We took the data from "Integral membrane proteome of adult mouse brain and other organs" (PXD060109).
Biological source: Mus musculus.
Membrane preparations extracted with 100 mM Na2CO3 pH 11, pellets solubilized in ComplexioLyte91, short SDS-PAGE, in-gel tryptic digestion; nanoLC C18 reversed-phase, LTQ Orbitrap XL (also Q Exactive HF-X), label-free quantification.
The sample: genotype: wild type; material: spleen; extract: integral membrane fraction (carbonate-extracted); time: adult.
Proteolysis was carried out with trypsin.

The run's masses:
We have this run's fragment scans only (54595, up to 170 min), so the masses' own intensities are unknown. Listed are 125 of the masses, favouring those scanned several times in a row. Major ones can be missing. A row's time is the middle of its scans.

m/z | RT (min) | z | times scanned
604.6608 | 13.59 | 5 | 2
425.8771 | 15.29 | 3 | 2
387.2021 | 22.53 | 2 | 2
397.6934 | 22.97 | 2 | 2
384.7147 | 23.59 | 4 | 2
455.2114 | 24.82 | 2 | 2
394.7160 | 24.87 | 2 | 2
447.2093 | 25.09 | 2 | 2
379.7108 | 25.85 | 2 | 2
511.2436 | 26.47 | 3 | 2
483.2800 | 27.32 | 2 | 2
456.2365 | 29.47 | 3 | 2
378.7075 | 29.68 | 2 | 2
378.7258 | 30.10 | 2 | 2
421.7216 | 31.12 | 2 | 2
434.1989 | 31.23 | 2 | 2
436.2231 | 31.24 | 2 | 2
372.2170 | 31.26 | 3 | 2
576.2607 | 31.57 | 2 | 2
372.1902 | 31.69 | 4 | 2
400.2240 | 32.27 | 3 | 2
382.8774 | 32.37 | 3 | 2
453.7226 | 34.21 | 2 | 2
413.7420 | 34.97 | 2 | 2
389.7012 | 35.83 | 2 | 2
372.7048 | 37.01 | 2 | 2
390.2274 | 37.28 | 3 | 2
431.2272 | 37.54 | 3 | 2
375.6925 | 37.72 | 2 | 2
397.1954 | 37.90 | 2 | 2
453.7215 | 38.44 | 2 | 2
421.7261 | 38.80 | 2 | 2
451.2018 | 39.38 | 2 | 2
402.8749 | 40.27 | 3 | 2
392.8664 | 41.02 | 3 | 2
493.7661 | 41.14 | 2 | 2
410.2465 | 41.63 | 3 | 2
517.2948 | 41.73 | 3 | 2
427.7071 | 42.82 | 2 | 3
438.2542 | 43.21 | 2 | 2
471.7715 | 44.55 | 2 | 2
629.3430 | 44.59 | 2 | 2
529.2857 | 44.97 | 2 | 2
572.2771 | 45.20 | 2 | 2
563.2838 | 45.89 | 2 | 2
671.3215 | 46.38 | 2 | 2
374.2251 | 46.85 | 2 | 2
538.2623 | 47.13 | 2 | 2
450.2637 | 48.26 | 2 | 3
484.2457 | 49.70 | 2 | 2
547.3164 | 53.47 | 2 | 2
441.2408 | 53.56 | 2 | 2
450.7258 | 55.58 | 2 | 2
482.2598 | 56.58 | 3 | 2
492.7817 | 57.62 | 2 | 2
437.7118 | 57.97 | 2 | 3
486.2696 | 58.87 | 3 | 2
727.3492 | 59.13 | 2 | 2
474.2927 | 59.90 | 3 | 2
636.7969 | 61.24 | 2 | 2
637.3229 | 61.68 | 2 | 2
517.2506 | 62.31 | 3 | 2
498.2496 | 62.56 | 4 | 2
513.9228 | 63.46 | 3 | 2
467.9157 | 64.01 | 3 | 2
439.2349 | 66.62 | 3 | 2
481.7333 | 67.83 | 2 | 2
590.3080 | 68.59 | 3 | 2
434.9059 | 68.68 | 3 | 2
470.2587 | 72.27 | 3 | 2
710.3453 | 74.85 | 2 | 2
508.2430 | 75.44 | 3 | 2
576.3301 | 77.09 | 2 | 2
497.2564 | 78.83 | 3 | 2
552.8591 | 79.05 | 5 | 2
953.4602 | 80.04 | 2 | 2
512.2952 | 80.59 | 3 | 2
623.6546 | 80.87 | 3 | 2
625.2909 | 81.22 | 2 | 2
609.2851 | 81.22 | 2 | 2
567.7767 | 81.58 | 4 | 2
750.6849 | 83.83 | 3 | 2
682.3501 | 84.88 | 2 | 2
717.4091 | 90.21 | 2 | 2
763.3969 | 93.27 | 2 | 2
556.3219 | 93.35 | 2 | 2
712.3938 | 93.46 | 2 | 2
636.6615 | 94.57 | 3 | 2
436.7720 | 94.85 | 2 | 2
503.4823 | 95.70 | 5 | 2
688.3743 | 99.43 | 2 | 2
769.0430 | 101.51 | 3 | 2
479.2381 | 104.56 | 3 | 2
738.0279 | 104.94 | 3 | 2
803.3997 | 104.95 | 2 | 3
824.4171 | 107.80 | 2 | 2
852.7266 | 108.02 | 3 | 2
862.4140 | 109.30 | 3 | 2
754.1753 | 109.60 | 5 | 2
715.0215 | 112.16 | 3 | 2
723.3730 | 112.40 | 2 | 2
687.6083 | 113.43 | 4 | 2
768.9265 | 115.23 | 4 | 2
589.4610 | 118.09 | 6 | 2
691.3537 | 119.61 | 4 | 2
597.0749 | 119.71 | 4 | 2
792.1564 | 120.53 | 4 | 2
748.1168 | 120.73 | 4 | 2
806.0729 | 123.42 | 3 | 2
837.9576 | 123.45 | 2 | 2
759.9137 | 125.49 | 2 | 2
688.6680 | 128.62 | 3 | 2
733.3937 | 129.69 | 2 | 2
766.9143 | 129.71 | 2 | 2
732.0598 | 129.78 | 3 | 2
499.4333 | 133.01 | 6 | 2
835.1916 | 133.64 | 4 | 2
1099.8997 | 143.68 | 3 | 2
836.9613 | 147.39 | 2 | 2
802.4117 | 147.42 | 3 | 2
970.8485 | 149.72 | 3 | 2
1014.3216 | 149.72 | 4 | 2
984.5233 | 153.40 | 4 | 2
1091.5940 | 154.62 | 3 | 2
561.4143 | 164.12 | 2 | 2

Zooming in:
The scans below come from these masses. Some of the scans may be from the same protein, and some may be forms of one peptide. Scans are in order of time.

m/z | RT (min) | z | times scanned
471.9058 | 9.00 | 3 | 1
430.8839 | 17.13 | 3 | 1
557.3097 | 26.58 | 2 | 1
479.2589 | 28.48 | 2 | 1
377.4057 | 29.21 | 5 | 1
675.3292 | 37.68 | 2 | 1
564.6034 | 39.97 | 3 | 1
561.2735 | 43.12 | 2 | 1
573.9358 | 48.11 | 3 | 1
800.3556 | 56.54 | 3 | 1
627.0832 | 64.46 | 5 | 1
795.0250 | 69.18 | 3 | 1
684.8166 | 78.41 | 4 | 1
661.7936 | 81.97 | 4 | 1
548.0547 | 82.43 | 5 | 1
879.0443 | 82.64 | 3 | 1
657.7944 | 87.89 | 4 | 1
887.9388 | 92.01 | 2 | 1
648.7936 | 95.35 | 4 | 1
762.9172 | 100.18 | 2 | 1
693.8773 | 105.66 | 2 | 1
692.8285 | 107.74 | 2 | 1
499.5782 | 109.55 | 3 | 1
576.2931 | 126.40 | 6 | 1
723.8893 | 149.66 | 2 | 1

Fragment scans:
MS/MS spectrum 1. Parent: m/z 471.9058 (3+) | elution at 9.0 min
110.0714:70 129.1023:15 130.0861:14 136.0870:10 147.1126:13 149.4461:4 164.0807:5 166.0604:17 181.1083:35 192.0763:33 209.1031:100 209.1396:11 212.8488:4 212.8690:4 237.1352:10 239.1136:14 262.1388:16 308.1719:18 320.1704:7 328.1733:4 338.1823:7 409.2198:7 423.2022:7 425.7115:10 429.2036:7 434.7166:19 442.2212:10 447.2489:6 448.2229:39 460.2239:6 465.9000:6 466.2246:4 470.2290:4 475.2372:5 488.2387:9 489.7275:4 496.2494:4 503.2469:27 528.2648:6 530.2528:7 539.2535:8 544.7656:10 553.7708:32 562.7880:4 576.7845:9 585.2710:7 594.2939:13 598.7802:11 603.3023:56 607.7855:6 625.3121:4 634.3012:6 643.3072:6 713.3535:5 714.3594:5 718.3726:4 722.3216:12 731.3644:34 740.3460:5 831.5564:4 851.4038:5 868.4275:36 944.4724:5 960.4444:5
Candidates, best first:
  AHVTHHSRPEDK, almost certain
Peaks accounted for: b2 = 209.1031, imm(H) = 110.0714, y10 2+ = 603.3023, y11 3+ = 448.2229, y7 = 868.4275, a2 = 181.1083, y6 = 731.3644, y9 2+ = 553.7708, y8 2+ = 503.2469, y7 2+ = 434.7166, b3 = 308.1719, y2 = 262.1388, y1-H2O = 129.1023, TH internal = 239.1136, y1-NH3 = 130.0861, y1 = 147.1126, y10-H2O 2+ = 594.2939, HV-CO internal = 209.1396, y7-H2O 2+ = 425.7115, y9-H2O 2+ = 544.7656, HV internal = 237.1352, b10 2+ = 576.7845, y4 = 488.2387, HVT internal = 338.1823, HVT-H2O internal = 320.1704, b4 = 409.2198, precursor-H2O 3+ = 465.9000, b11 2+ = 634.3012, b5-H2O = 528.2648, HVTH internal = 475.2372, y7-NH3 = 851.4038, y6-H2O = 713.3535, precursor-NH3 3+ = 466.2246, y4-H2O = 470.2290

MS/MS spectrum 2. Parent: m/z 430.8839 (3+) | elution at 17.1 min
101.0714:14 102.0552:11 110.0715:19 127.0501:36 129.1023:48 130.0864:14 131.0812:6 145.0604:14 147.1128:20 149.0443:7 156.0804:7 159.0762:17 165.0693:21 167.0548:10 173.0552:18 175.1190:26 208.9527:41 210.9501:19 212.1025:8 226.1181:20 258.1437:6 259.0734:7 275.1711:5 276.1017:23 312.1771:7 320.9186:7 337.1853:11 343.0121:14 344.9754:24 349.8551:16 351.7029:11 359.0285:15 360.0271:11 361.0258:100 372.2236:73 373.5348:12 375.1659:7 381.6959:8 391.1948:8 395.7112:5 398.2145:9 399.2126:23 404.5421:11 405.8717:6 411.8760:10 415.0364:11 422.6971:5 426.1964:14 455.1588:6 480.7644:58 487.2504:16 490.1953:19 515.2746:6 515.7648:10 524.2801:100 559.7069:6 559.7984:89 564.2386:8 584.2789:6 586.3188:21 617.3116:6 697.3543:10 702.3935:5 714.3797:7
Candidates, best first:
  GDASGLKRN[+0.9840]SER, highly likely
Peaks accounted for: y9 2+ = 524.2801, y10 2+ = 559.7984, y8 2+ = 480.7644, y1 = 175.1190, b2 = 173.0552, y9 3+ = 349.8551, a2 = 145.0604, y10 3+ = 373.5348, imm(E) = 102.0552, y9-NH3 2+ = 515.7648, y11 3+ = 411.8760, y3 = 391.1948, SGL internal = 258.1437, y9-H2O 2+ = 515.2746, y11 2+ = 617.3116, y6 2+ = 395.7112

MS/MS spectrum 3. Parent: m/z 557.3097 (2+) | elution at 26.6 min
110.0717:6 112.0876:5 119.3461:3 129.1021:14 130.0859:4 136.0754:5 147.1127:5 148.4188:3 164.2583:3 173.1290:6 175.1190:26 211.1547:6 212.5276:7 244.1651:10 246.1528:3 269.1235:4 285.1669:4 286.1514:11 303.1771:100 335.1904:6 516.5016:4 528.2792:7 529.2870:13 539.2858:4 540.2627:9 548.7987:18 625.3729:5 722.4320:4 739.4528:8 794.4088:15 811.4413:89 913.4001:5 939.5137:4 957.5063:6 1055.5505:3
Candidates, best first:
  RVQQLADQR, more likely than not
Peaks accounted for: y2 = 303.1771, b7 = 811.4413, y1 = 175.1190, precursor-NH3 2+ = 548.7987, b7-NH3 = 794.4088, y2-NH3 = 286.1514, y8 = 957.5063, b5 = 625.3729, imm(R-NH3) = 112.0876, b8 = 939.5137, y2-H2O = 285.1669

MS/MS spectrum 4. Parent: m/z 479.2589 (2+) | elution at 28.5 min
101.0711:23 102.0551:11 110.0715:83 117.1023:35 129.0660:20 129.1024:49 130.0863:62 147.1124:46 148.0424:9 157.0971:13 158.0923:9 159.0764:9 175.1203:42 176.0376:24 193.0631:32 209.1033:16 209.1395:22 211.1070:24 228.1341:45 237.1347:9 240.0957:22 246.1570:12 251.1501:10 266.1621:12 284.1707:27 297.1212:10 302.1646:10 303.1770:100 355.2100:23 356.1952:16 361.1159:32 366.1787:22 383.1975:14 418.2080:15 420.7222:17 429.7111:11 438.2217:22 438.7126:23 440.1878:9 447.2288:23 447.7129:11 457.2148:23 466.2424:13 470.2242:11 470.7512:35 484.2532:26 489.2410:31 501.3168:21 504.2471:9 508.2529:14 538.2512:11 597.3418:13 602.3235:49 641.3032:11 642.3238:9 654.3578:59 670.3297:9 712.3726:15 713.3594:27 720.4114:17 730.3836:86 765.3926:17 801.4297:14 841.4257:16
Candidates, best first:
  VQQLADQR, almost certain
Peaks accounted for: y2 = 303.1770, y6 = 730.3836, y5 = 602.3235, b2 = 228.1341, y1 = 175.1203, precursor-NH3 2+ = 470.7512, y4 = 489.2410, y6-NH3 = 713.3594, b2-NH3 = 211.1070, imm(Q) = 101.0711, b7-H2O = 765.3926, y7-H2O 2+ = 420.7222, y7-NH3 = 841.4257, b3 = 356.1952, y6-H2O = 712.3726, y3 = 418.2080, y1-NH3 = 158.0923

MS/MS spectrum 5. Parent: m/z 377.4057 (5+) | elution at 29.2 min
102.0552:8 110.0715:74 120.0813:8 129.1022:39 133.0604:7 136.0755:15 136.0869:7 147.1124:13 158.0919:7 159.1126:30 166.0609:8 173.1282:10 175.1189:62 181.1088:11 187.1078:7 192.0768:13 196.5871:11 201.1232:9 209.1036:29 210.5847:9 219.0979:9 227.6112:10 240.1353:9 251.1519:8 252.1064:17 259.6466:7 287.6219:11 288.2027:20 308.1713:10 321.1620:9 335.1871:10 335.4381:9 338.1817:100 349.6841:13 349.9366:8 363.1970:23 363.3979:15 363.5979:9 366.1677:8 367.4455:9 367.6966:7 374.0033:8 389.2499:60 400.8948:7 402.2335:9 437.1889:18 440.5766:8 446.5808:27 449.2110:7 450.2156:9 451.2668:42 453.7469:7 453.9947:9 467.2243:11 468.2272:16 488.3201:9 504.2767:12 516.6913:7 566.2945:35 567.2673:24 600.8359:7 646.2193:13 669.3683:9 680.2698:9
Against scan 1, the neutral mass is about 469.30 Da heavier. Shared peaks include that scan's b2 and b3. Shifted by that mass, divided by the ion's charge: scan 1's y7 2+ to 669.3683 (y11 2+ here).
Candidates, best first:
  AHVTHHSRPEDKVTLR, almost certain
Peaks accounted for: HVT internal = 338.1817, imm(H) = 110.0715, y1 = 175.1189, y3 = 389.2499, b2 = 209.1036, y11 3+ = 446.5808, y15 5+ = 363.1970, y2 = 288.2027, y15 5+ M+1 = 363.3979, a2 = 181.1088, b3 = 308.1713, y4 = 488.3201, y15 5+ M+2 = 363.5979, y11 2+ = 669.3683, precursor-NH3 5+ = 374.0033, imm(E) = 102.0552, y1-NH3 = 158.0919, y10 3+ = 400.8948, y10 2+ = 600.8359

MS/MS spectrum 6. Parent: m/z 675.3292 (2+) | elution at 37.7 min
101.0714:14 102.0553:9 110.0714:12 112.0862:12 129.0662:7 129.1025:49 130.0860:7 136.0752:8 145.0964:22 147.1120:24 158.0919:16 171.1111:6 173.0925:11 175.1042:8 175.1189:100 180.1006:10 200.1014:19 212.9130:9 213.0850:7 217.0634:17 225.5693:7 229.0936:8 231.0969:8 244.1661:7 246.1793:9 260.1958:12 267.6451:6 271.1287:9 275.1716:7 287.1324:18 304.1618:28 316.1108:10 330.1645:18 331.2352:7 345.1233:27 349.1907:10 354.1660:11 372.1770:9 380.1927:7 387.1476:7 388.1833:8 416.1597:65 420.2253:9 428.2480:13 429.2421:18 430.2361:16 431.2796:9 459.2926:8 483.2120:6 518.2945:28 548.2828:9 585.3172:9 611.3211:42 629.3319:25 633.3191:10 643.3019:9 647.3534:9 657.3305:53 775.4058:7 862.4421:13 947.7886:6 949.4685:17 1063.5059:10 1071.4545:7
Candidates, best first:
  TANNSSQVQAAMK, almost certain
Peaks accounted for: y1-H2O = 129.1025, y1 = 147.1120, a2 = 145.0964, b3 = 287.1324, y9 = 949.4685, imm(Q) = 101.0714, y8 = 862.4421, b2 = 173.0925, y10 = 1063.5059, y3 = 349.1907, y6 = 647.3534, y5 = 548.2828, y4 = 420.2253, y1-NH3 = 130.0860, y7 = 775.4058

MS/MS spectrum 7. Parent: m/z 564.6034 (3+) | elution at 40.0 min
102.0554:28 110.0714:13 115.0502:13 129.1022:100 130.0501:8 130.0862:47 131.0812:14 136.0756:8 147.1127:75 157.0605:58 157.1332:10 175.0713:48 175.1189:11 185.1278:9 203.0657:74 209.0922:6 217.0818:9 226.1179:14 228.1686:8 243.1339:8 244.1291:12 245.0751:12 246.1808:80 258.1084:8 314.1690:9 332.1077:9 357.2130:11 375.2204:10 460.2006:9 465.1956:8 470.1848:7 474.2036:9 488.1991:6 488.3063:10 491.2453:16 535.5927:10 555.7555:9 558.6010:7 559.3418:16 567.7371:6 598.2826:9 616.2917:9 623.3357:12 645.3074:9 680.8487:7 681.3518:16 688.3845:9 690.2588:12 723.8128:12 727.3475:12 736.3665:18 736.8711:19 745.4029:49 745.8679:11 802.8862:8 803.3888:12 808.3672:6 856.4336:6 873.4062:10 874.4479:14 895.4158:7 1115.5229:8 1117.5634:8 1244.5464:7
Candidates, best first:
  SDEDKDKEGEALEVK, almost certain
Peaks accounted for: y1-H2O = 129.1022, y2 = 246.1808, y1 = 147.1127, b2 = 203.0657, y7 = 745.4029, a2 = 175.0713, y1-NH3 = 130.0862, imm(E) = 102.0554, y13-H2O 2+ M+1 = 736.8711, y13-H2O 2+ = 736.3665, y5 = 559.3418, y8 = 874.4479, b6 = 690.2588, b13 2+ = 723.8128, y11 2+ = 623.3357, DE internal = 245.0751, DK internal = 244.1291, y14 2+ M+1 = 803.3888, y3-H2O = 357.2130, AL-CO internal = 157.1332, y14 3+ = 535.5927, y3 = 375.2204, y4 = 488.3063, EAL internal = 314.1690, b8 2+ = 474.2036, b3 = 332.1077, AL internal = 185.1278, DE-CO internal = 217.0818, y6 = 688.3845, LE internal = 243.1339, GEA internal = 258.1084, y14 2+ = 802.8862, y10 = 1117.5634, b8-H2O 2+ = 465.1956, y2-H2O = 228.1686, y12 2+ = 680.8487, precursor-H2O 3+ = 558.6010, DEDK internal = 488.1991, y8-H2O = 856.4336

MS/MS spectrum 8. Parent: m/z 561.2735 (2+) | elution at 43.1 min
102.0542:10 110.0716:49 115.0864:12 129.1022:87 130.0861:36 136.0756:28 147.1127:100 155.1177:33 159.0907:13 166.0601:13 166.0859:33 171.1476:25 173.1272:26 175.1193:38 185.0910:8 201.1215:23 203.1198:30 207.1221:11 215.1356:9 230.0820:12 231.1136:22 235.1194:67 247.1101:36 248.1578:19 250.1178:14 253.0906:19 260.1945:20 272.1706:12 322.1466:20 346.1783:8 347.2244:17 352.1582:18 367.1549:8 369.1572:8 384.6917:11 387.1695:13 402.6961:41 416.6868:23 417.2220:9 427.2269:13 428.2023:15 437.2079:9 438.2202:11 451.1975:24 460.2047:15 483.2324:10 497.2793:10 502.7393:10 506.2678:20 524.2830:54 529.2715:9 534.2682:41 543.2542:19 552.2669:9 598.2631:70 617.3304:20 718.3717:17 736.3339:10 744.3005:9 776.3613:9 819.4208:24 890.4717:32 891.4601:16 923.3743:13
Candidates, best first:
  VM[+15.9949]VHDPHSLA, almost certain
Peaks accounted for: b5 = 598.2631, y5 = 524.2830, imm(H) = 110.0716, b5-CH4SO = 534.2682, b2 = 247.1101, b8-H2O 2+ = 451.1975, b7 2+ = 416.6868, y5-H2O = 506.2678, PHS internal = 322.1466, VHD internal = 352.1582, b8 2+ = 460.2047, y4 = 427.2269, y8 2+ = 438.2202, y9-H2O 2+ = 502.7393, b4 = 483.2324, y7 = 776.3613, precursor-H2O 2+ = 552.2669, precursor-CH4SO 2+ = 529.2715, b3 = 346.1783

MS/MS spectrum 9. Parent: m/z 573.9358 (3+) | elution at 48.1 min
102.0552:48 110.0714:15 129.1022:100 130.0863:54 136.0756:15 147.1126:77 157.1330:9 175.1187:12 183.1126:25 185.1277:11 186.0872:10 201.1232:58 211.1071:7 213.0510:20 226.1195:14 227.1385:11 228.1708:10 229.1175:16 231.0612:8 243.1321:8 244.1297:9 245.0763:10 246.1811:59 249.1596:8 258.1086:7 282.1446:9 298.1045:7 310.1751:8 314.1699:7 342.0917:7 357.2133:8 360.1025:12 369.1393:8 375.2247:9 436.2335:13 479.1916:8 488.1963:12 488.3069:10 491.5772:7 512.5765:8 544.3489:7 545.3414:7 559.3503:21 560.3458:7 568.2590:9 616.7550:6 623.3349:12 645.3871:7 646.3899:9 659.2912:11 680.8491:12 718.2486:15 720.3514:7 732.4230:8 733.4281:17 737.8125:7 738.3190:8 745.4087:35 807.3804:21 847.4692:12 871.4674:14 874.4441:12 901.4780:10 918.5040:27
Relative to scan 7, this peptide measures about 28.00 Da heavier. Recurring here: that scan's y2, y3, y4, y5, y7, y8, y11 2+ and y12 2+. Moved by the same mass, divided by the ion's charge: scan 7's b2 to 231.0612, b3 to 360.1025, b6 to 718.2486, b8 2+ to 488.1963, b13 2+ to 737.8125.
Candidates, best first:
  [+27.9949]-SDEDKDKEGEALEVK, highly likely
  S[+27.9949]DEDKDKEGEALEVK, less likely
Peaks accounted for, taking the likeliest candidate: y1-H2O = 129.1022, y1 = 147.1126, y2 = 246.1811, y1-NH3 = 130.0863, imm(E) = 102.0552, y7 = 745.4087, y5 = 559.3503, b2-H2O = 213.0510, b6 = 718.2486, b3 = 360.1025, y12 2+ = 680.8491, y11 2+ = 623.3349, b8 2+ = 488.1963, y8 = 874.4441, y2-H2O = 228.1708, y4 = 488.3069, precursor-NH3 3+ = 568.2590, y3 = 375.2247, b2 = 231.0612, b8-H2O 2+ = 479.1916, b13 2+ M+1 = 738.3190, y3-H2O = 357.2133, b3-H2O = 342.0917, b13 2+ = 737.8125, EAL internal = 314.1699, GEA internal = 258.1086, b11 2+ = 616.7550

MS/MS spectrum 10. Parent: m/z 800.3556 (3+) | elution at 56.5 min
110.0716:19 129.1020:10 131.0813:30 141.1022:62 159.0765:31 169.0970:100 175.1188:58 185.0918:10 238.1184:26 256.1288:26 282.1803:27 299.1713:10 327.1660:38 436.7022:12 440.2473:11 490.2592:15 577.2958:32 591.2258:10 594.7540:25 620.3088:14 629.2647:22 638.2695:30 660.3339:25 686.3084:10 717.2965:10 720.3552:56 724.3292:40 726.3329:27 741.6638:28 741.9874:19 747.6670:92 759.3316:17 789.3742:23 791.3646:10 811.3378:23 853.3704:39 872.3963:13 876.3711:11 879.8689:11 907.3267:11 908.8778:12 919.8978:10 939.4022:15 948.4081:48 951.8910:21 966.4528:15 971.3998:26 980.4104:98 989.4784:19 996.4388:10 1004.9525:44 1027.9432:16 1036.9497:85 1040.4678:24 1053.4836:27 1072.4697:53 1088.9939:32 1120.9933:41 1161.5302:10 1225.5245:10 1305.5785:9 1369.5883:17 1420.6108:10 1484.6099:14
Candidates, best first:
  ASPALGSGHHDGSGDSLEM[+15.9949]SSLDR, almost certain
Peaks accounted for: PA internal = 169.0970, y19 2+ = 980.4104, y22 3+ = 747.6670, y20 2+ = 1036.9497, PA-CO internal = 141.1022, y1 = 175.1188, y21 2+ = 1072.4697, y19-CH4SO 2+ = 948.4081, y20-CH4SO 2+ = 1004.9525, y22 2+ = 1120.9933, y6 = 724.3292, y7 = 853.3704, b4 = 327.1660, y22-CH4SO 2+ = 1088.9939, y5 = 577.2958, b2 = 159.0765, a2 = 131.0813, y9 = 1053.4836, PAL internal = 282.1803, b3 = 256.1288, b3-H2O = 238.1184, y19-H2O 2+ = 971.3998, y6-CH4SO = 660.3339, y21-CH4SO 2+ = 1040.4678, y7-CH4SO = 789.3742, y15 2+ = 811.3378, y18 2+ = 951.8910, imm(H) = 110.0716, y13 = 1369.5883, y20-H2O 2+ = 1027.9432, y4 = 490.2592, y8 = 966.4528, y14 = 1484.6099, y16 2+ = 879.8689, b5 = 440.2473, b16 2+ = 717.2965, SP internal = 185.0918, y11 = 1225.5245, a4 = 299.1713, y18-CH4SO 2+ = 919.8978, y14-CH4SO = 1420.6108, y11-CH4SO = 1161.5302

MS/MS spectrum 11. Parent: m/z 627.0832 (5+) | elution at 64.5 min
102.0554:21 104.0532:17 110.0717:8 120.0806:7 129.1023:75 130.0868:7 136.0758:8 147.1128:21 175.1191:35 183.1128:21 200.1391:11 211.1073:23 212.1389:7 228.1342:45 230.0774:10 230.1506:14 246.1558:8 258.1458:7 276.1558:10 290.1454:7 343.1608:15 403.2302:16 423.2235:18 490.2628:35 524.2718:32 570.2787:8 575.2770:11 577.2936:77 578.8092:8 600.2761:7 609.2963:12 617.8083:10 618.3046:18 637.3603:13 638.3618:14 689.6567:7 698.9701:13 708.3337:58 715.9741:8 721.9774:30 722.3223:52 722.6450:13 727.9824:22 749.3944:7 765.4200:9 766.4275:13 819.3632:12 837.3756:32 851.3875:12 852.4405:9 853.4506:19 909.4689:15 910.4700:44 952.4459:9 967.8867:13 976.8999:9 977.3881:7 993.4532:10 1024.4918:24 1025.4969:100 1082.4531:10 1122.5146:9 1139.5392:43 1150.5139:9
Relative to scan 10, this peptide measures about 732.33 Da heavier. Recurring here: that scan's y1, y4 and y5.
Candidates, best first:
  KTPEGRAS[+79.9663]PALGSGHHDGSGDSLEMSSLDR, about even
  KTPEGRASPALGSGHHDGSGDS[+79.9663]LEMSSLDR, less likely
  KTPEGRASPALGS[+79.9663]GHHDGSGDSLEMSSLDR, less likely
  KTPEGRASPALGSGHHDGS[+79.9663]GDSLEMSSLDR, less likely
Peaks accounted for, taking the likeliest candidate: y5 = 577.2936, y6 = 708.3337, y4 = 490.2628, y1 = 175.1191, y7 = 837.3756, b22 3+ = 727.9824, imm(E) = 102.0554, imm(M) = 104.0532, y3 = 403.2302, b2 = 230.1506, b21 3+ = 698.9701, y7-H2O = 819.3632, imm(H) = 110.0717, y2 = 290.1454, b2-H2O = 212.1389, LGS internal = 258.1458

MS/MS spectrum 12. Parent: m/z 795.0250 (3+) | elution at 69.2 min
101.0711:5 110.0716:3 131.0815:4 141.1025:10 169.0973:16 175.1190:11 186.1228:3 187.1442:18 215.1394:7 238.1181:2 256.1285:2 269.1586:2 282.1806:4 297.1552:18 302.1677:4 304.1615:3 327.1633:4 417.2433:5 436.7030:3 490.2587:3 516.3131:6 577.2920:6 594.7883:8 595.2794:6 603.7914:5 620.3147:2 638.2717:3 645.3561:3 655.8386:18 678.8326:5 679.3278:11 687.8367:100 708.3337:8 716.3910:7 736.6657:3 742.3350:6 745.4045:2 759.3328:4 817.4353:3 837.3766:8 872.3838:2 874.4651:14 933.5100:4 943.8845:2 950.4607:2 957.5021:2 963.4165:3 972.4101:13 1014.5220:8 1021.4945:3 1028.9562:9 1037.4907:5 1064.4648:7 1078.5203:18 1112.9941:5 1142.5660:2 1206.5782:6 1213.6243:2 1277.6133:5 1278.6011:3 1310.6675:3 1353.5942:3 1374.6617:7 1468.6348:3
Relative to scan 10, this peptide measures about 15.99 Da lighter. The peaks in common include that scan's b3, b4, y1, y4 and y5. Shifted by that mass: that scan's y6 to 708.3337, y7 to 837.3766, y8 to 950.4607, y9 to 1037.4907, y13 to 1353.5942.
Candidates, best first:
  ASPALGSGHHDGSGDSLEMSSLDR, almost certain
Peaks accounted for: y19 2+ = 972.4101, y1 = 175.1190, y20 2+ = 1028.9562, y6 = 708.3337, y7 = 837.3766, y21 2+ = 1064.4648, y22 3+ = 742.3350, y5 = 577.2920, y9 = 1037.4907, y22 2+ = 1112.9941, a2 = 131.0815, PAL internal = 282.1806, b4 = 327.1633, y4 = 490.2587, y13 = 1353.5942, y14 = 1468.6348, imm(H) = 110.0716, y8 = 950.4607, b3 = 256.1285, b3-H2O = 238.1181
Likely interfering peptide: TLPAQGM[+15.9949]GTAEVLER (2+, m/z 794.90): b2 = 215.1394, y2 = 304.1615, y3 = 417.2433, y4 = 516.3131, y5 = 645.3561, y6 = 716.3910, y7 = 817.4353, y8 = 874.4651, y9 = 1021.4945, y10 = 1078.5203, y11 = 1206.5782, y12 = 1277.6133, y13 = 1374.6617

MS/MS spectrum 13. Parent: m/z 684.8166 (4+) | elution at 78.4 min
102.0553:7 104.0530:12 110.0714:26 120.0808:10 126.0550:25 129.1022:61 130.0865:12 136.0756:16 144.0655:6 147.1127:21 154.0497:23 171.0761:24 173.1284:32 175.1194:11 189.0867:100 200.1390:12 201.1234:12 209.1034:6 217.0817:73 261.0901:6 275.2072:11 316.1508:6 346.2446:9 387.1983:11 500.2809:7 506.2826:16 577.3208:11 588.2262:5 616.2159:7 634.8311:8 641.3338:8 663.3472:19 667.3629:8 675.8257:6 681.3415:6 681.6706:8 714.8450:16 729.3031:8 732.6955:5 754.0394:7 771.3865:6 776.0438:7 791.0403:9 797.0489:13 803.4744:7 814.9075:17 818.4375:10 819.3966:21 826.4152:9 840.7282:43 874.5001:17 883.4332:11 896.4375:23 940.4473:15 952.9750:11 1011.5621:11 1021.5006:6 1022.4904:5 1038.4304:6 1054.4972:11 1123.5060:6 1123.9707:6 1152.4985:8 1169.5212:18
Candidates, best first:
  SEMEM[+15.9949]AHLYSLC[+57.0215]DAAHAQTEVAKK, more likely than not
  SEM[+15.9949]EMAHLYSLC[+57.0215]DAAHAQTEVAKK, less likely
Peaks accounted for, taking the likeliest candidate: a2 = 189.0867, b2 = 217.0817, y1-H2O = 129.1022, y22 3+ = 840.7282, SL-CO internal = 173.1284, imm(H) = 110.0714, y16 2+ = 896.4375, y1 = 147.1127, y8 = 874.5001, y15 2+ = 814.9075, imm(Y) = 136.0756, y13 2+ = 714.8450, y9 2+ = 506.2826, y21 3+ = 797.0489, imm(M) = 104.0530, SL internal = 201.1234, AK internal = 200.1390, y1-NH3 = 130.0865, y11 2+ = 577.3208, y17 2+ = 952.9750, y9 = 1011.5621, y2 = 275.2072, y3 = 346.2446, y18 3+ M+1 = 681.6706, y12 2+ = 634.8311, y20 3+ = 754.0394, imm(E) = 102.0553, y14 2+ = 771.3865, EM internal = 261.0901, y18 2+ = 1021.5006, AH internal = 209.1034, y18 3+ = 681.3415

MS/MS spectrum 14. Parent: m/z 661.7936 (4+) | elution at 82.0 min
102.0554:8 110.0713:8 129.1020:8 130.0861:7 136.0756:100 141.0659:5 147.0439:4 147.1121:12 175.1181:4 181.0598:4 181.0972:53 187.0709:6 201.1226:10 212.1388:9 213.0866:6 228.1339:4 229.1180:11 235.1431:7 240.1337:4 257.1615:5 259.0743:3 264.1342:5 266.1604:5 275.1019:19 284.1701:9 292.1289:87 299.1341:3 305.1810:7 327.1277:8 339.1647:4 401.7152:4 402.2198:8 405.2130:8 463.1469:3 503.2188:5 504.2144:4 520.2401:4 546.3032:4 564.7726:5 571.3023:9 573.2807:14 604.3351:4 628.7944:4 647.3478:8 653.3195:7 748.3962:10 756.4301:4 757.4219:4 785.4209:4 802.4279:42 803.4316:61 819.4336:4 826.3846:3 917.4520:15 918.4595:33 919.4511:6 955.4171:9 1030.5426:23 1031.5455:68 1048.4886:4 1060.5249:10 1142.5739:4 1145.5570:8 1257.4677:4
Candidates, best first:
  ADEM[+15.9949]YDKC[+57.0215]IDLEPDNATTYVHK, almost certain
Peaks accounted for: imm(Y) = 136.0756, y10 2+ = 573.2807, y1 = 147.1121, y6 = 748.3962, y2 = 284.1701, PDN internal = 327.1277, y1-H2O = 129.1020, y5 = 647.3478, imm(H) = 110.0713, imm(E) = 102.0554, y10 = 1145.5570, y1-NH3 = 130.0861, b2 = 187.0709, y2-H2O = 266.1604, y10-NH3 2+ = 564.7726, y7 = 819.4336, y4 = 546.3032, b10 = 1257.4677, y11-H2O 2+ = 628.7944, b4 = 463.1469

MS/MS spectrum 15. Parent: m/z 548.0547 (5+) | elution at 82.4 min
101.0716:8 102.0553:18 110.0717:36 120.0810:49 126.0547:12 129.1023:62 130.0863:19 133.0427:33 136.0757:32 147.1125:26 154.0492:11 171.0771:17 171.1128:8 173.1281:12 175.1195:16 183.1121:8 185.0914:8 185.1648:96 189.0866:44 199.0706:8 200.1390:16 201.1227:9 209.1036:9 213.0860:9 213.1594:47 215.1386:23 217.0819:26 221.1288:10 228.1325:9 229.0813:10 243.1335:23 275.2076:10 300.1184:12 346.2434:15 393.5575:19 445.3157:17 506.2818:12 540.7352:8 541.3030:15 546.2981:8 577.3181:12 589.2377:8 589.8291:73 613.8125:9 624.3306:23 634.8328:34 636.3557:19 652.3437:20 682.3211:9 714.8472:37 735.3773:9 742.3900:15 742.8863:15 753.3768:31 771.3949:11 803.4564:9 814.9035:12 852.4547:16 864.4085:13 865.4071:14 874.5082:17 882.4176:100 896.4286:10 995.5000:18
Candidates, best first:
  SEMEM[+15.9949]AHLYSLC[+57.0215]DAAHAQTEVAKK, about even
  SEM[+15.9949]EMAHLYSLC[+57.0215]DAAHAQTEVAKK, about even
Peaks accounted for, taking the likeliest candidate: y1-H2O = 129.1023, a2 = 189.0866, y13 2+ = 714.8472, imm(H) = 110.0717, y12 2+ = 634.8328, imm(C(cam)) = 133.0427, imm(Y) = 136.0757, b2 = 217.0819, y1 = 147.1125, y1-NH3 = 130.0863, imm(E) = 102.0553, y4 = 445.3157, y8 = 874.5082, y3 = 346.2434, y9 2+ = 506.2818, y15 2+ = 814.9035, y11 2+ = 577.3181, y14 2+ = 771.3949, y16 2+ = 896.4286, y2 = 275.2076, y7 = 803.4564, b10-H2O 2+ = 589.2377, imm(Q) = 101.0716, b2-H2O = 199.0706

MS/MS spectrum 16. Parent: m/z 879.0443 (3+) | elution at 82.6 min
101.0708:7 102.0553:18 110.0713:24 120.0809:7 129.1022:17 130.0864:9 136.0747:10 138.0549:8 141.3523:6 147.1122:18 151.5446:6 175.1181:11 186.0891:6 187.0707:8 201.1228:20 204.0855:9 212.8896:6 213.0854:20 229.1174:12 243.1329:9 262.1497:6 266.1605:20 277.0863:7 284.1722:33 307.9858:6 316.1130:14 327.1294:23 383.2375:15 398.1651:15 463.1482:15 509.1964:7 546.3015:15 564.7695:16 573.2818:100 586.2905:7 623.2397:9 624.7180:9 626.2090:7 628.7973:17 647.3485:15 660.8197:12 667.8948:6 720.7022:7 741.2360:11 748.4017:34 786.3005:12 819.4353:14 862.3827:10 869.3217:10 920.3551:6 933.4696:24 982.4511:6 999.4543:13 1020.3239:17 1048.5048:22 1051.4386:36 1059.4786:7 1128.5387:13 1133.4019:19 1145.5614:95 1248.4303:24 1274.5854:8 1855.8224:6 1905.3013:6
Compared with scan 14, the neutral mass is about 9.03 Da lighter. The peaks in common include that scan's y1, y2, y4, y5, y6, y7, y10 and y10 2+. Moved by the same mass: scan 14's b10 to 1248.4303.
Candidates, best first:
  ADEM[+15.9949]YDKC[+47.9847]IDLEPDNATTYVHK, highly likely
Peaks accounted for: y10 2+ = 573.2818, y10 = 1145.5614, y6 = 748.4017, y2 = 284.1722, b10 = 1248.4303, y8 = 933.4696, imm(H) = 110.0713, PDN internal = 327.1294, y9 = 1048.5048, PD internal = 213.0854, y2-H2O = 266.1605, ID-CO internal = 201.1228, b9 = 1133.4019, y1 = 147.1122, imm(E) = 102.0553, y11-H2O 2+ = 628.7973, b8 = 1020.3239, y1-H2O = 129.1022, y10-NH3 2+ = 564.7695, PDNA internal = 398.1651, b4 = 463.1482, y4 = 546.3015, y3 = 383.2375, y5 = 647.3485, y7 = 819.4353, b3 = 316.1130, y10-NH3 = 1128.5387, ID internal = 229.1174, b6 = 741.2360, imm(Y) = 136.0747, b7 = 869.3217, y1-NH3 = 130.0864, LE internal = 243.1329, b10 2+ = 624.7180, y11 = 1274.5854, b2 = 187.0707, b5 = 626.2090, EM[+15.9949] internal = 277.0863

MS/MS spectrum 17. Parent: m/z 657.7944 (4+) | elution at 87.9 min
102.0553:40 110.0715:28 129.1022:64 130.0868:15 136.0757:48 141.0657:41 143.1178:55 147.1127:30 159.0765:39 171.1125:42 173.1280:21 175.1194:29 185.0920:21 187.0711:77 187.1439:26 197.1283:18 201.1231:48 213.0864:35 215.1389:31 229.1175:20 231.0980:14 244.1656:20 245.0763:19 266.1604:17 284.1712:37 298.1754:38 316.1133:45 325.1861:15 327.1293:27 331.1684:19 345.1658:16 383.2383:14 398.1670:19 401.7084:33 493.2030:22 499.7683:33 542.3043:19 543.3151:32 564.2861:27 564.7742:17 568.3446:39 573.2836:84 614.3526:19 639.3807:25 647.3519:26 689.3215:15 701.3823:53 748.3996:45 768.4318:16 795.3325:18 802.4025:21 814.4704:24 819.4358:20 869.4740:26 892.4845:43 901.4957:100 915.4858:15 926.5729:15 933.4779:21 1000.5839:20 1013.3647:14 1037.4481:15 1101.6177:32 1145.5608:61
Relative to scan 14, this peptide measures about 16.00 Da lighter. Recurring here: scan 14's b2, y1, y2, y5, y6, y7, y10 and y10 2+.
Candidates, best first:
  ADEMYDKC[+57.0215]IDLEPDNATTYVHK, almost certain
Peaks accounted for: y10 2+ = 573.2836, b2 = 187.0711, y1-H2O = 129.1022, y10 = 1145.5608, imm(Y) = 136.0757, b3 = 316.1133, y6 = 748.3996, imm(E) = 102.0553, a2 = 159.0765, y2 = 284.1712, y7-NH3 2+ = 401.7084, y1 = 147.1127, imm(H) = 110.0715, PDN internal = 327.1293, y5 = 647.3519, y7-NH3 = 802.4025, y8 = 933.4779, y7 = 819.4358, PDNA internal = 398.1670, y10-NH3 2+ = 564.7742, y2-H2O = 266.1604, y1-NH3 = 130.0868, b8 = 1013.3647, y3 = 383.2383
Likely interfering peptide: ITTVSLSAPDALK (2+, m/z 658.38): b2 = 215.1389, y5 = 543.3151, y6 = 614.3526, y7 = 701.3823, y8 = 814.4704, y9 = 901.4957, y11 = 1101.6177

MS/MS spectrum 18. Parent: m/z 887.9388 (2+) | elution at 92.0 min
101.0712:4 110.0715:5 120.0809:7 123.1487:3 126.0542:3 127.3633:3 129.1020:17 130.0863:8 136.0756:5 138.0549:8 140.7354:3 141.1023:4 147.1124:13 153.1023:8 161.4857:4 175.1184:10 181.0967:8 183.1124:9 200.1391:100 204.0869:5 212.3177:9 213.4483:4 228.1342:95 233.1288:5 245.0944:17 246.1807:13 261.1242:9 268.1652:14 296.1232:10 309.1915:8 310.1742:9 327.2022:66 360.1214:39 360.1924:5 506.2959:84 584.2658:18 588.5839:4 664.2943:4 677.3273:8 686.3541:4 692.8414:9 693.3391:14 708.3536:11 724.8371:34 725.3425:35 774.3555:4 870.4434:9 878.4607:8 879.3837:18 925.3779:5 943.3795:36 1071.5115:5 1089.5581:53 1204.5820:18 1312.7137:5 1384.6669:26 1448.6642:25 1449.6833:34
Candidates, best first:
  NLVPM[+15.9949]DPNGLSDPYVK, almost certain
Peaks accounted for: a2 = 200.1391, b2 = 228.1342, y4 = 506.2959, b3 = 327.2022, y10 = 1089.5581, PM[+15.9949]D internal = 360.1214, y13 2+ M+1 = 725.3425, y13 2+ = 724.8371, y13-CH4SO = 1384.6669, y13 = 1448.6642, y11 = 1204.5820, PNGLSD internal = 584.2658, PM[+15.9949] internal = 245.0944, y1-H2O = 129.1020, y13-CH4SO 2+ M+1 = 693.3391, y1 = 147.1124, y2 = 246.1807, y6 = 708.3536, PY internal = 261.1242, y13-CH4SO 2+ = 692.8414, b3-NH3 = 310.1742, y8 = 878.4607, y1-NH3 = 130.0863, b3-H2O = 309.1915, PY-CO internal = 233.1288, imm(Y) = 136.0756, PYV internal = 360.1924

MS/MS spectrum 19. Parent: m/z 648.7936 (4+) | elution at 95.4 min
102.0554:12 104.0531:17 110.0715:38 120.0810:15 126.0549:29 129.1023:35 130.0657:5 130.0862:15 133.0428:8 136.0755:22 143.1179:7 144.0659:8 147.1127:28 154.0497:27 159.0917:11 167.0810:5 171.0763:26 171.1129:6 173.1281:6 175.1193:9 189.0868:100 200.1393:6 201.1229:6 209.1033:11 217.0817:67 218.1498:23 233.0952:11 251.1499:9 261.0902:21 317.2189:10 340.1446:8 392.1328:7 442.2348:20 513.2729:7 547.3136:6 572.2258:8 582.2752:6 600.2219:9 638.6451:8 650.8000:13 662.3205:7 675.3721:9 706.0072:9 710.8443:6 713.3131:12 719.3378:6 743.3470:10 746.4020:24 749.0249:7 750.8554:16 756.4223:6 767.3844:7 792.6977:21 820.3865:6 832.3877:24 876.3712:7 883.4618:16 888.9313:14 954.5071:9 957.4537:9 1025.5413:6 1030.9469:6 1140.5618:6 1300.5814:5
Candidates, best first:
  SEMEMAHLYSLC[+57.0215]DAAHAQTEVAK, almost certain
Peaks accounted for: a2 = 189.0868, b2 = 217.0817, imm(H) = 110.0715, y1-H2O = 129.1023, y1 = 147.1127, y7 = 746.4020, y15 2+ = 832.3877, y2 = 218.1498, imm(Y) = 136.0755, y21 3+ = 792.6977, EM internal = 261.0902, y8 2+ = 442.2348, imm(M) = 104.0531, y14 2+ = 750.8554, y8 = 883.4618, y1-NH3 = 130.0862, y16 2+ = 888.9313, y12 2+ = 650.8000, imm(E) = 102.0554, AH internal = 209.1033, EM-CO internal = 233.0952, y3 = 317.2189, y17 2+ = 957.4537, y6 = 675.3721, y19 3+ = 706.0072, HL internal = 251.1499, y9 = 954.5071, imm(C(cam)) = 133.0428, y17 3+ = 638.6451, MAH internal = 340.1446, VA-CO internal = 143.1179, y10 2+ = 513.2729, MEM internal = 392.1328, y18 3+ = 662.3205, y20 3+ = 749.0249, y5 = 547.3136, y2-NH3 = 201.1229, y10 = 1025.5413, y11 = 1140.5618, y2-H2O = 200.1393, VA internal = 171.1129, y12 = 1300.5814

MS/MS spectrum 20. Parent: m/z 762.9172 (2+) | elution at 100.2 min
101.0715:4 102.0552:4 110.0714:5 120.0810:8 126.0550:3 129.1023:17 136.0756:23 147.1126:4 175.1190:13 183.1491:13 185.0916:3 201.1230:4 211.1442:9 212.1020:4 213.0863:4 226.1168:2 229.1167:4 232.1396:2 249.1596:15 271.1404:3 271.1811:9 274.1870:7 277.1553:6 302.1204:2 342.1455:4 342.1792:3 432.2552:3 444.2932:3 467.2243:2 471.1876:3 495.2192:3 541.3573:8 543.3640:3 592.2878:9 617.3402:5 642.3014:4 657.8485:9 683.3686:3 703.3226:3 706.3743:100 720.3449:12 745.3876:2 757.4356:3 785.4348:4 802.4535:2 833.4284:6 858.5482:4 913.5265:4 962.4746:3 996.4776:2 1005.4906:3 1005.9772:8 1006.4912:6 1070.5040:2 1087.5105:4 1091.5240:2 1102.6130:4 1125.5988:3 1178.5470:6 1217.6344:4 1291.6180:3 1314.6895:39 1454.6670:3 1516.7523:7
Candidates, best first: unidentified

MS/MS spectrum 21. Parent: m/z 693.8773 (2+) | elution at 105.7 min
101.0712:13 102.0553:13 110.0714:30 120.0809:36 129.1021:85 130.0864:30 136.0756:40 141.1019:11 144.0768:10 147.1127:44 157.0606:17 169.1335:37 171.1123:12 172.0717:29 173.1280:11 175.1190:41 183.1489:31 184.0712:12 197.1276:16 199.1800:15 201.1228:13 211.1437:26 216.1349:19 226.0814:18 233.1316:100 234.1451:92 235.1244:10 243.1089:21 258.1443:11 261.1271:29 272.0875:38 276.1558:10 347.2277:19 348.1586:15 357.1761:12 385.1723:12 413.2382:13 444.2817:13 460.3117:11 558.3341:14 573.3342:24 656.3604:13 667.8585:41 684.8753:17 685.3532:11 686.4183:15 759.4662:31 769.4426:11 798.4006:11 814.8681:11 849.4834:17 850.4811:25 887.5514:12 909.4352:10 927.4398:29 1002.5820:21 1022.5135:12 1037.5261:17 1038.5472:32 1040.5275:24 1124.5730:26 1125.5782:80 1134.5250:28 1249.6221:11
Candidates, best first:
  [+27.9949]-QDLDKGLELISK, highly likely
Peaks accounted for: y2 = 234.1451, y1-H2O = 129.1021, y1 = 147.1127, b2 = 272.0875, y7 = 759.4662, y1-NH3 = 130.0864, b8 = 927.4398, b9 = 1040.5275, y9 = 1002.5820, y3 = 347.2277, y2-H2O = 216.1349, precursor-H2O 2+ = 684.8753, b1 = 157.0606, y10 2+ = 558.3341, imm(Q) = 101.0712, imm(E) = 102.0553, y8 2+ = 444.2817, GLEL internal = 413.2382, b3 = 385.1723, y8 = 887.5514, a3 = 357.1761, b9-H2O = 1022.5135, y4 = 460.3117, b7 = 798.4006, b8-H2O = 909.4352

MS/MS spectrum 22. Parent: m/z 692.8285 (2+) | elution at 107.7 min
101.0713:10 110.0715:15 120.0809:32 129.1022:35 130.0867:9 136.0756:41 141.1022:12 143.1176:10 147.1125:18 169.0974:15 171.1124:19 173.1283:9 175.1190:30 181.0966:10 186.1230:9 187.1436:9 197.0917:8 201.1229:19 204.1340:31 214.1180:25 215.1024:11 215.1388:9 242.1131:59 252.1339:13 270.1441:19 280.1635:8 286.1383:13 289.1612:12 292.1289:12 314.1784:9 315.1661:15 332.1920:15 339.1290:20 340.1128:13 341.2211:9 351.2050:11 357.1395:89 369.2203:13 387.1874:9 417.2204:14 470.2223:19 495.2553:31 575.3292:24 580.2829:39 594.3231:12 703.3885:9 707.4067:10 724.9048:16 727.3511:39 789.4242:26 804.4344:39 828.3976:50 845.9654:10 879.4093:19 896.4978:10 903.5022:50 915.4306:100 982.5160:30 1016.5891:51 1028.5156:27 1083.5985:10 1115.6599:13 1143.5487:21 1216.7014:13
Candidates, best first:
  [+27.9949]-NVDLSTFYQNR, more likely than not
Peaks accounted for: y7 = 915.4306, b3 = 357.1395, b2 = 242.1131, y6 = 828.3976, imm(Y) = 136.0756, y5 = 727.3511, y4 = 580.2829, imm(F) = 120.0809, y1 = 175.1190, y8 = 1028.5156, a2 = 214.1180, y9 = 1143.5487, b3-H2O = 339.1290, b4 = 470.2223, LS internal = 201.1229, y3 = 417.2204, b3-NH3 = 340.1128, y2 = 289.1612, YQ internal = 292.1289, VD internal = 215.1024, imm(Q) = 101.0713, LS-CO internal = 173.1283

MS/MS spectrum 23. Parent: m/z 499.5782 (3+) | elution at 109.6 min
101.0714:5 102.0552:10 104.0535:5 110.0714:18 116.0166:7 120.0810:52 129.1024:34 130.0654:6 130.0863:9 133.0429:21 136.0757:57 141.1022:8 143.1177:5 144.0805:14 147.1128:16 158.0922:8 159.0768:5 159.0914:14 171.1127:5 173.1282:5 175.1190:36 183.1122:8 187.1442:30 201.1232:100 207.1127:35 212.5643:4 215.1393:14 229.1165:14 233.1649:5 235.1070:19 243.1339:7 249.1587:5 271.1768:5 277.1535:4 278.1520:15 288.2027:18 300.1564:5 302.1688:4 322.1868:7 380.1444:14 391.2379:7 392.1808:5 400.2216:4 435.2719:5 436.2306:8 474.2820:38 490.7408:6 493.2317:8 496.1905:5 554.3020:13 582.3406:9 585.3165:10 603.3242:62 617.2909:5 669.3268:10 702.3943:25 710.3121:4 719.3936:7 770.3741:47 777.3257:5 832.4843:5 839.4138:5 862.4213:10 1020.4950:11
Candidates, best first:
  AYLEGTC[+57.0215]VEWLR, almost certain
Peaks accounted for: y4 = 603.3242, imm(Y) = 136.0757, y3 = 474.2820, y1 = 175.1190, a2 = 207.1127, y5 = 702.3943, imm(C(cam)) = 133.0429, b2 = 235.1070, y2 = 288.2027, imm(W) = 159.0914, y8 = 1020.4950, y4-H2O = 585.3165, y6 = 862.4213, imm(E) = 102.0552, y1-NH3 = 158.0922, b6-H2O = 617.2909, y2-NH3 = 271.1768, LEG internal = 300.1564, b7-H2O = 777.3257, y4 2+ = 302.1688

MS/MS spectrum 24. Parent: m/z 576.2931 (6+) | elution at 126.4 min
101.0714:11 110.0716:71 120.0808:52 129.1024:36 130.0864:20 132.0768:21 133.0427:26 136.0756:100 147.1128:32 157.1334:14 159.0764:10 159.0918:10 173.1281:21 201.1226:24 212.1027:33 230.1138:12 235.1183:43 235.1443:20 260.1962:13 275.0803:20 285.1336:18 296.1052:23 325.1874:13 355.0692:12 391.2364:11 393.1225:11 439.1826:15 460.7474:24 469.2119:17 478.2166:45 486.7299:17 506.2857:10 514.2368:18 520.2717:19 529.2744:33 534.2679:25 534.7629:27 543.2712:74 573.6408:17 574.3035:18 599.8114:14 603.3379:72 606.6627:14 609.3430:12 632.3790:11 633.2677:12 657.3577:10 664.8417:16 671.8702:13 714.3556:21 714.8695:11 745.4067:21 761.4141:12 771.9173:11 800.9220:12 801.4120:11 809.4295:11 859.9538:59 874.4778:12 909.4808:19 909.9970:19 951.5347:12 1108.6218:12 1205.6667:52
Candidates, best first: unknown

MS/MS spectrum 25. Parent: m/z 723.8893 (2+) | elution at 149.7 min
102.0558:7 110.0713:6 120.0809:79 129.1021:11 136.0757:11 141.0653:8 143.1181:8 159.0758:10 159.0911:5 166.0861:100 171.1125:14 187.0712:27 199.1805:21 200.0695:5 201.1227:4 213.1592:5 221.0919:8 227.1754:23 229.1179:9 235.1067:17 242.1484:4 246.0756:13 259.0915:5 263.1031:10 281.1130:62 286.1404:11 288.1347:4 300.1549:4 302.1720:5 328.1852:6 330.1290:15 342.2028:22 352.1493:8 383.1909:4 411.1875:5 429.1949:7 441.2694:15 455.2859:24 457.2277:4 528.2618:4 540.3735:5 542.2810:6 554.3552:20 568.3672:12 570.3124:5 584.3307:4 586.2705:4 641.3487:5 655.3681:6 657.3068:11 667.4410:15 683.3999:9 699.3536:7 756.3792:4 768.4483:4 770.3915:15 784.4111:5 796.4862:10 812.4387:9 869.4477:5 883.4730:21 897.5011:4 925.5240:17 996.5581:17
Candidates, best first:
  ILLDLVEEAVADF, almost certain
Peaks accounted for: y1 = 166.0861, imm(F) = 120.0809, y2 = 281.1130, AD internal = 187.0712, b4 = 455.2859, b2 = 227.1754, LLD internal = 342.2028, a2 = 199.1805, b8 = 925.5240, b9 = 996.5581, LDLV internal = 441.2694, EEA internal = 330.1290, b6 = 667.4410, AV internal = 171.1125, b5 = 568.3672, VAD internal = 286.1404, y2-H2O = 263.1031, b7 = 796.4862, AD-CO internal = 159.0758, LD internal = 229.1179, AV-CO internal = 143.1181, y3 = 352.1493, VEEA internal = 429.1949, imm(E) = 102.0558, DLV internal = 328.1852, a5 = 540.3735, EE internal = 259.0915, LV internal = 213.1592, DLVE internal = 457.2277, AVA internal = 242.1484, LD-CO internal = 201.1227, EAV internal = 300.1549

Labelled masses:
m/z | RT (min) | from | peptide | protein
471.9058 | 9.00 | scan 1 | AHVTHHSRPEDK | H2-K1
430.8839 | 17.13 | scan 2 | GDASGLKRN[+0.9840]SER | Tomm70
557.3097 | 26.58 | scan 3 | RVQQLADQR (uncertain) | Uap1l1, if the peptide is right
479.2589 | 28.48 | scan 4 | VQQLADQR | Uap1l1
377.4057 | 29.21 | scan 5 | AHVTHHSRPEDKVTLR | H2-K1
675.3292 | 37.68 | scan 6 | TANNSSQVQAAMK | Tomm70
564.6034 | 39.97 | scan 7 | SDEDKDKEGEALEVK | Tomm70
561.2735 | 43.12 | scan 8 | VM[+15.9949]VHDPHSLA | H2-K1
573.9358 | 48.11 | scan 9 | [+27.9949]-SDEDKDKEGEALEVK (site uncertain) | Tomm70
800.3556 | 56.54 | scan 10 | ASPALGSGHHDGSGDSLEM[+15.9949]SSLDR | Tomm70
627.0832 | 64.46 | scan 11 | KTPEGRAS[+79.9663]PALGSGHHDGSGDSLEMSSLDR (uncertain) | Tomm70, if the peptide is right
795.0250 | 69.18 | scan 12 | ASPALGSGHHDGSGDSLEMSSLDR | Tomm70
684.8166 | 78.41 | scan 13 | SEMEM[+15.9949]AHLYSLC[+57.0215]DAAHAQTEVAKK (site uncertain) | Tomm70
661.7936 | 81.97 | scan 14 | ADEM[+15.9949]YDKC[+57.0215]IDLEPDNATTYVHK | Tomm70
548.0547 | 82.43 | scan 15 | SEMEM[+15.9949]AHLYSLC[+57.0215]DAAHAQTEVAKK (site uncertain) | Tomm70
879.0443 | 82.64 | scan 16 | ADEM[+15.9949]YDKC[+47.9847]IDLEPDNATTYVHK | Tomm70
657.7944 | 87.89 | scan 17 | ADEMYDKC[+57.0215]IDLEPDNATTYVHK | Tomm70
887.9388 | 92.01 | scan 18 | NLVPM[+15.9949]DPNGLSDPYVK | Prkcb
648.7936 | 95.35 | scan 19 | SEMEMAHLYSLC[+57.0215]DAAHAQTEVAK | Tomm70
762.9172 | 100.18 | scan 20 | unassigned | -
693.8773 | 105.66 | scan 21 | [+27.9949]-QDLDKGLELISK | Tomm70
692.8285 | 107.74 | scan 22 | [+27.9949]-NVDLSTFYQNR (uncertain) | Tomm70, if the peptide is right
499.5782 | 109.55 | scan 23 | AYLEGTC[+57.0215]VEWLR | H2-K1 (or a close relative)
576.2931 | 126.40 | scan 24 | unassigned | -
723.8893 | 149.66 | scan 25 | ILLDLVEEAVADF | Tomm70

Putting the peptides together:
- Scans 1, 5, 8 and 23: 4 peptides of H-2 class I histocompatibility antigen, K-B alpha chain (H2-K1, P01901). These scans cover residues 179-190, 208-223 and 360-369 of its 369 residues. 1 of the peptides could also come from a close relative.
- Scans 2, 6, 7, 9, 10, 12, 13, 14, 15, 16, 17, 19, 21 and 25: 9 peptides of Mitochondrial import receptor subunit TOM70 (Tomm70, Q9CZW5). These scans cover residues 75-86, 93-116, 282-296, 415-427, 454-466, 498-519, 528-539 and 580-603 of its 611 residues. Scans 11 and 22 may belong here too.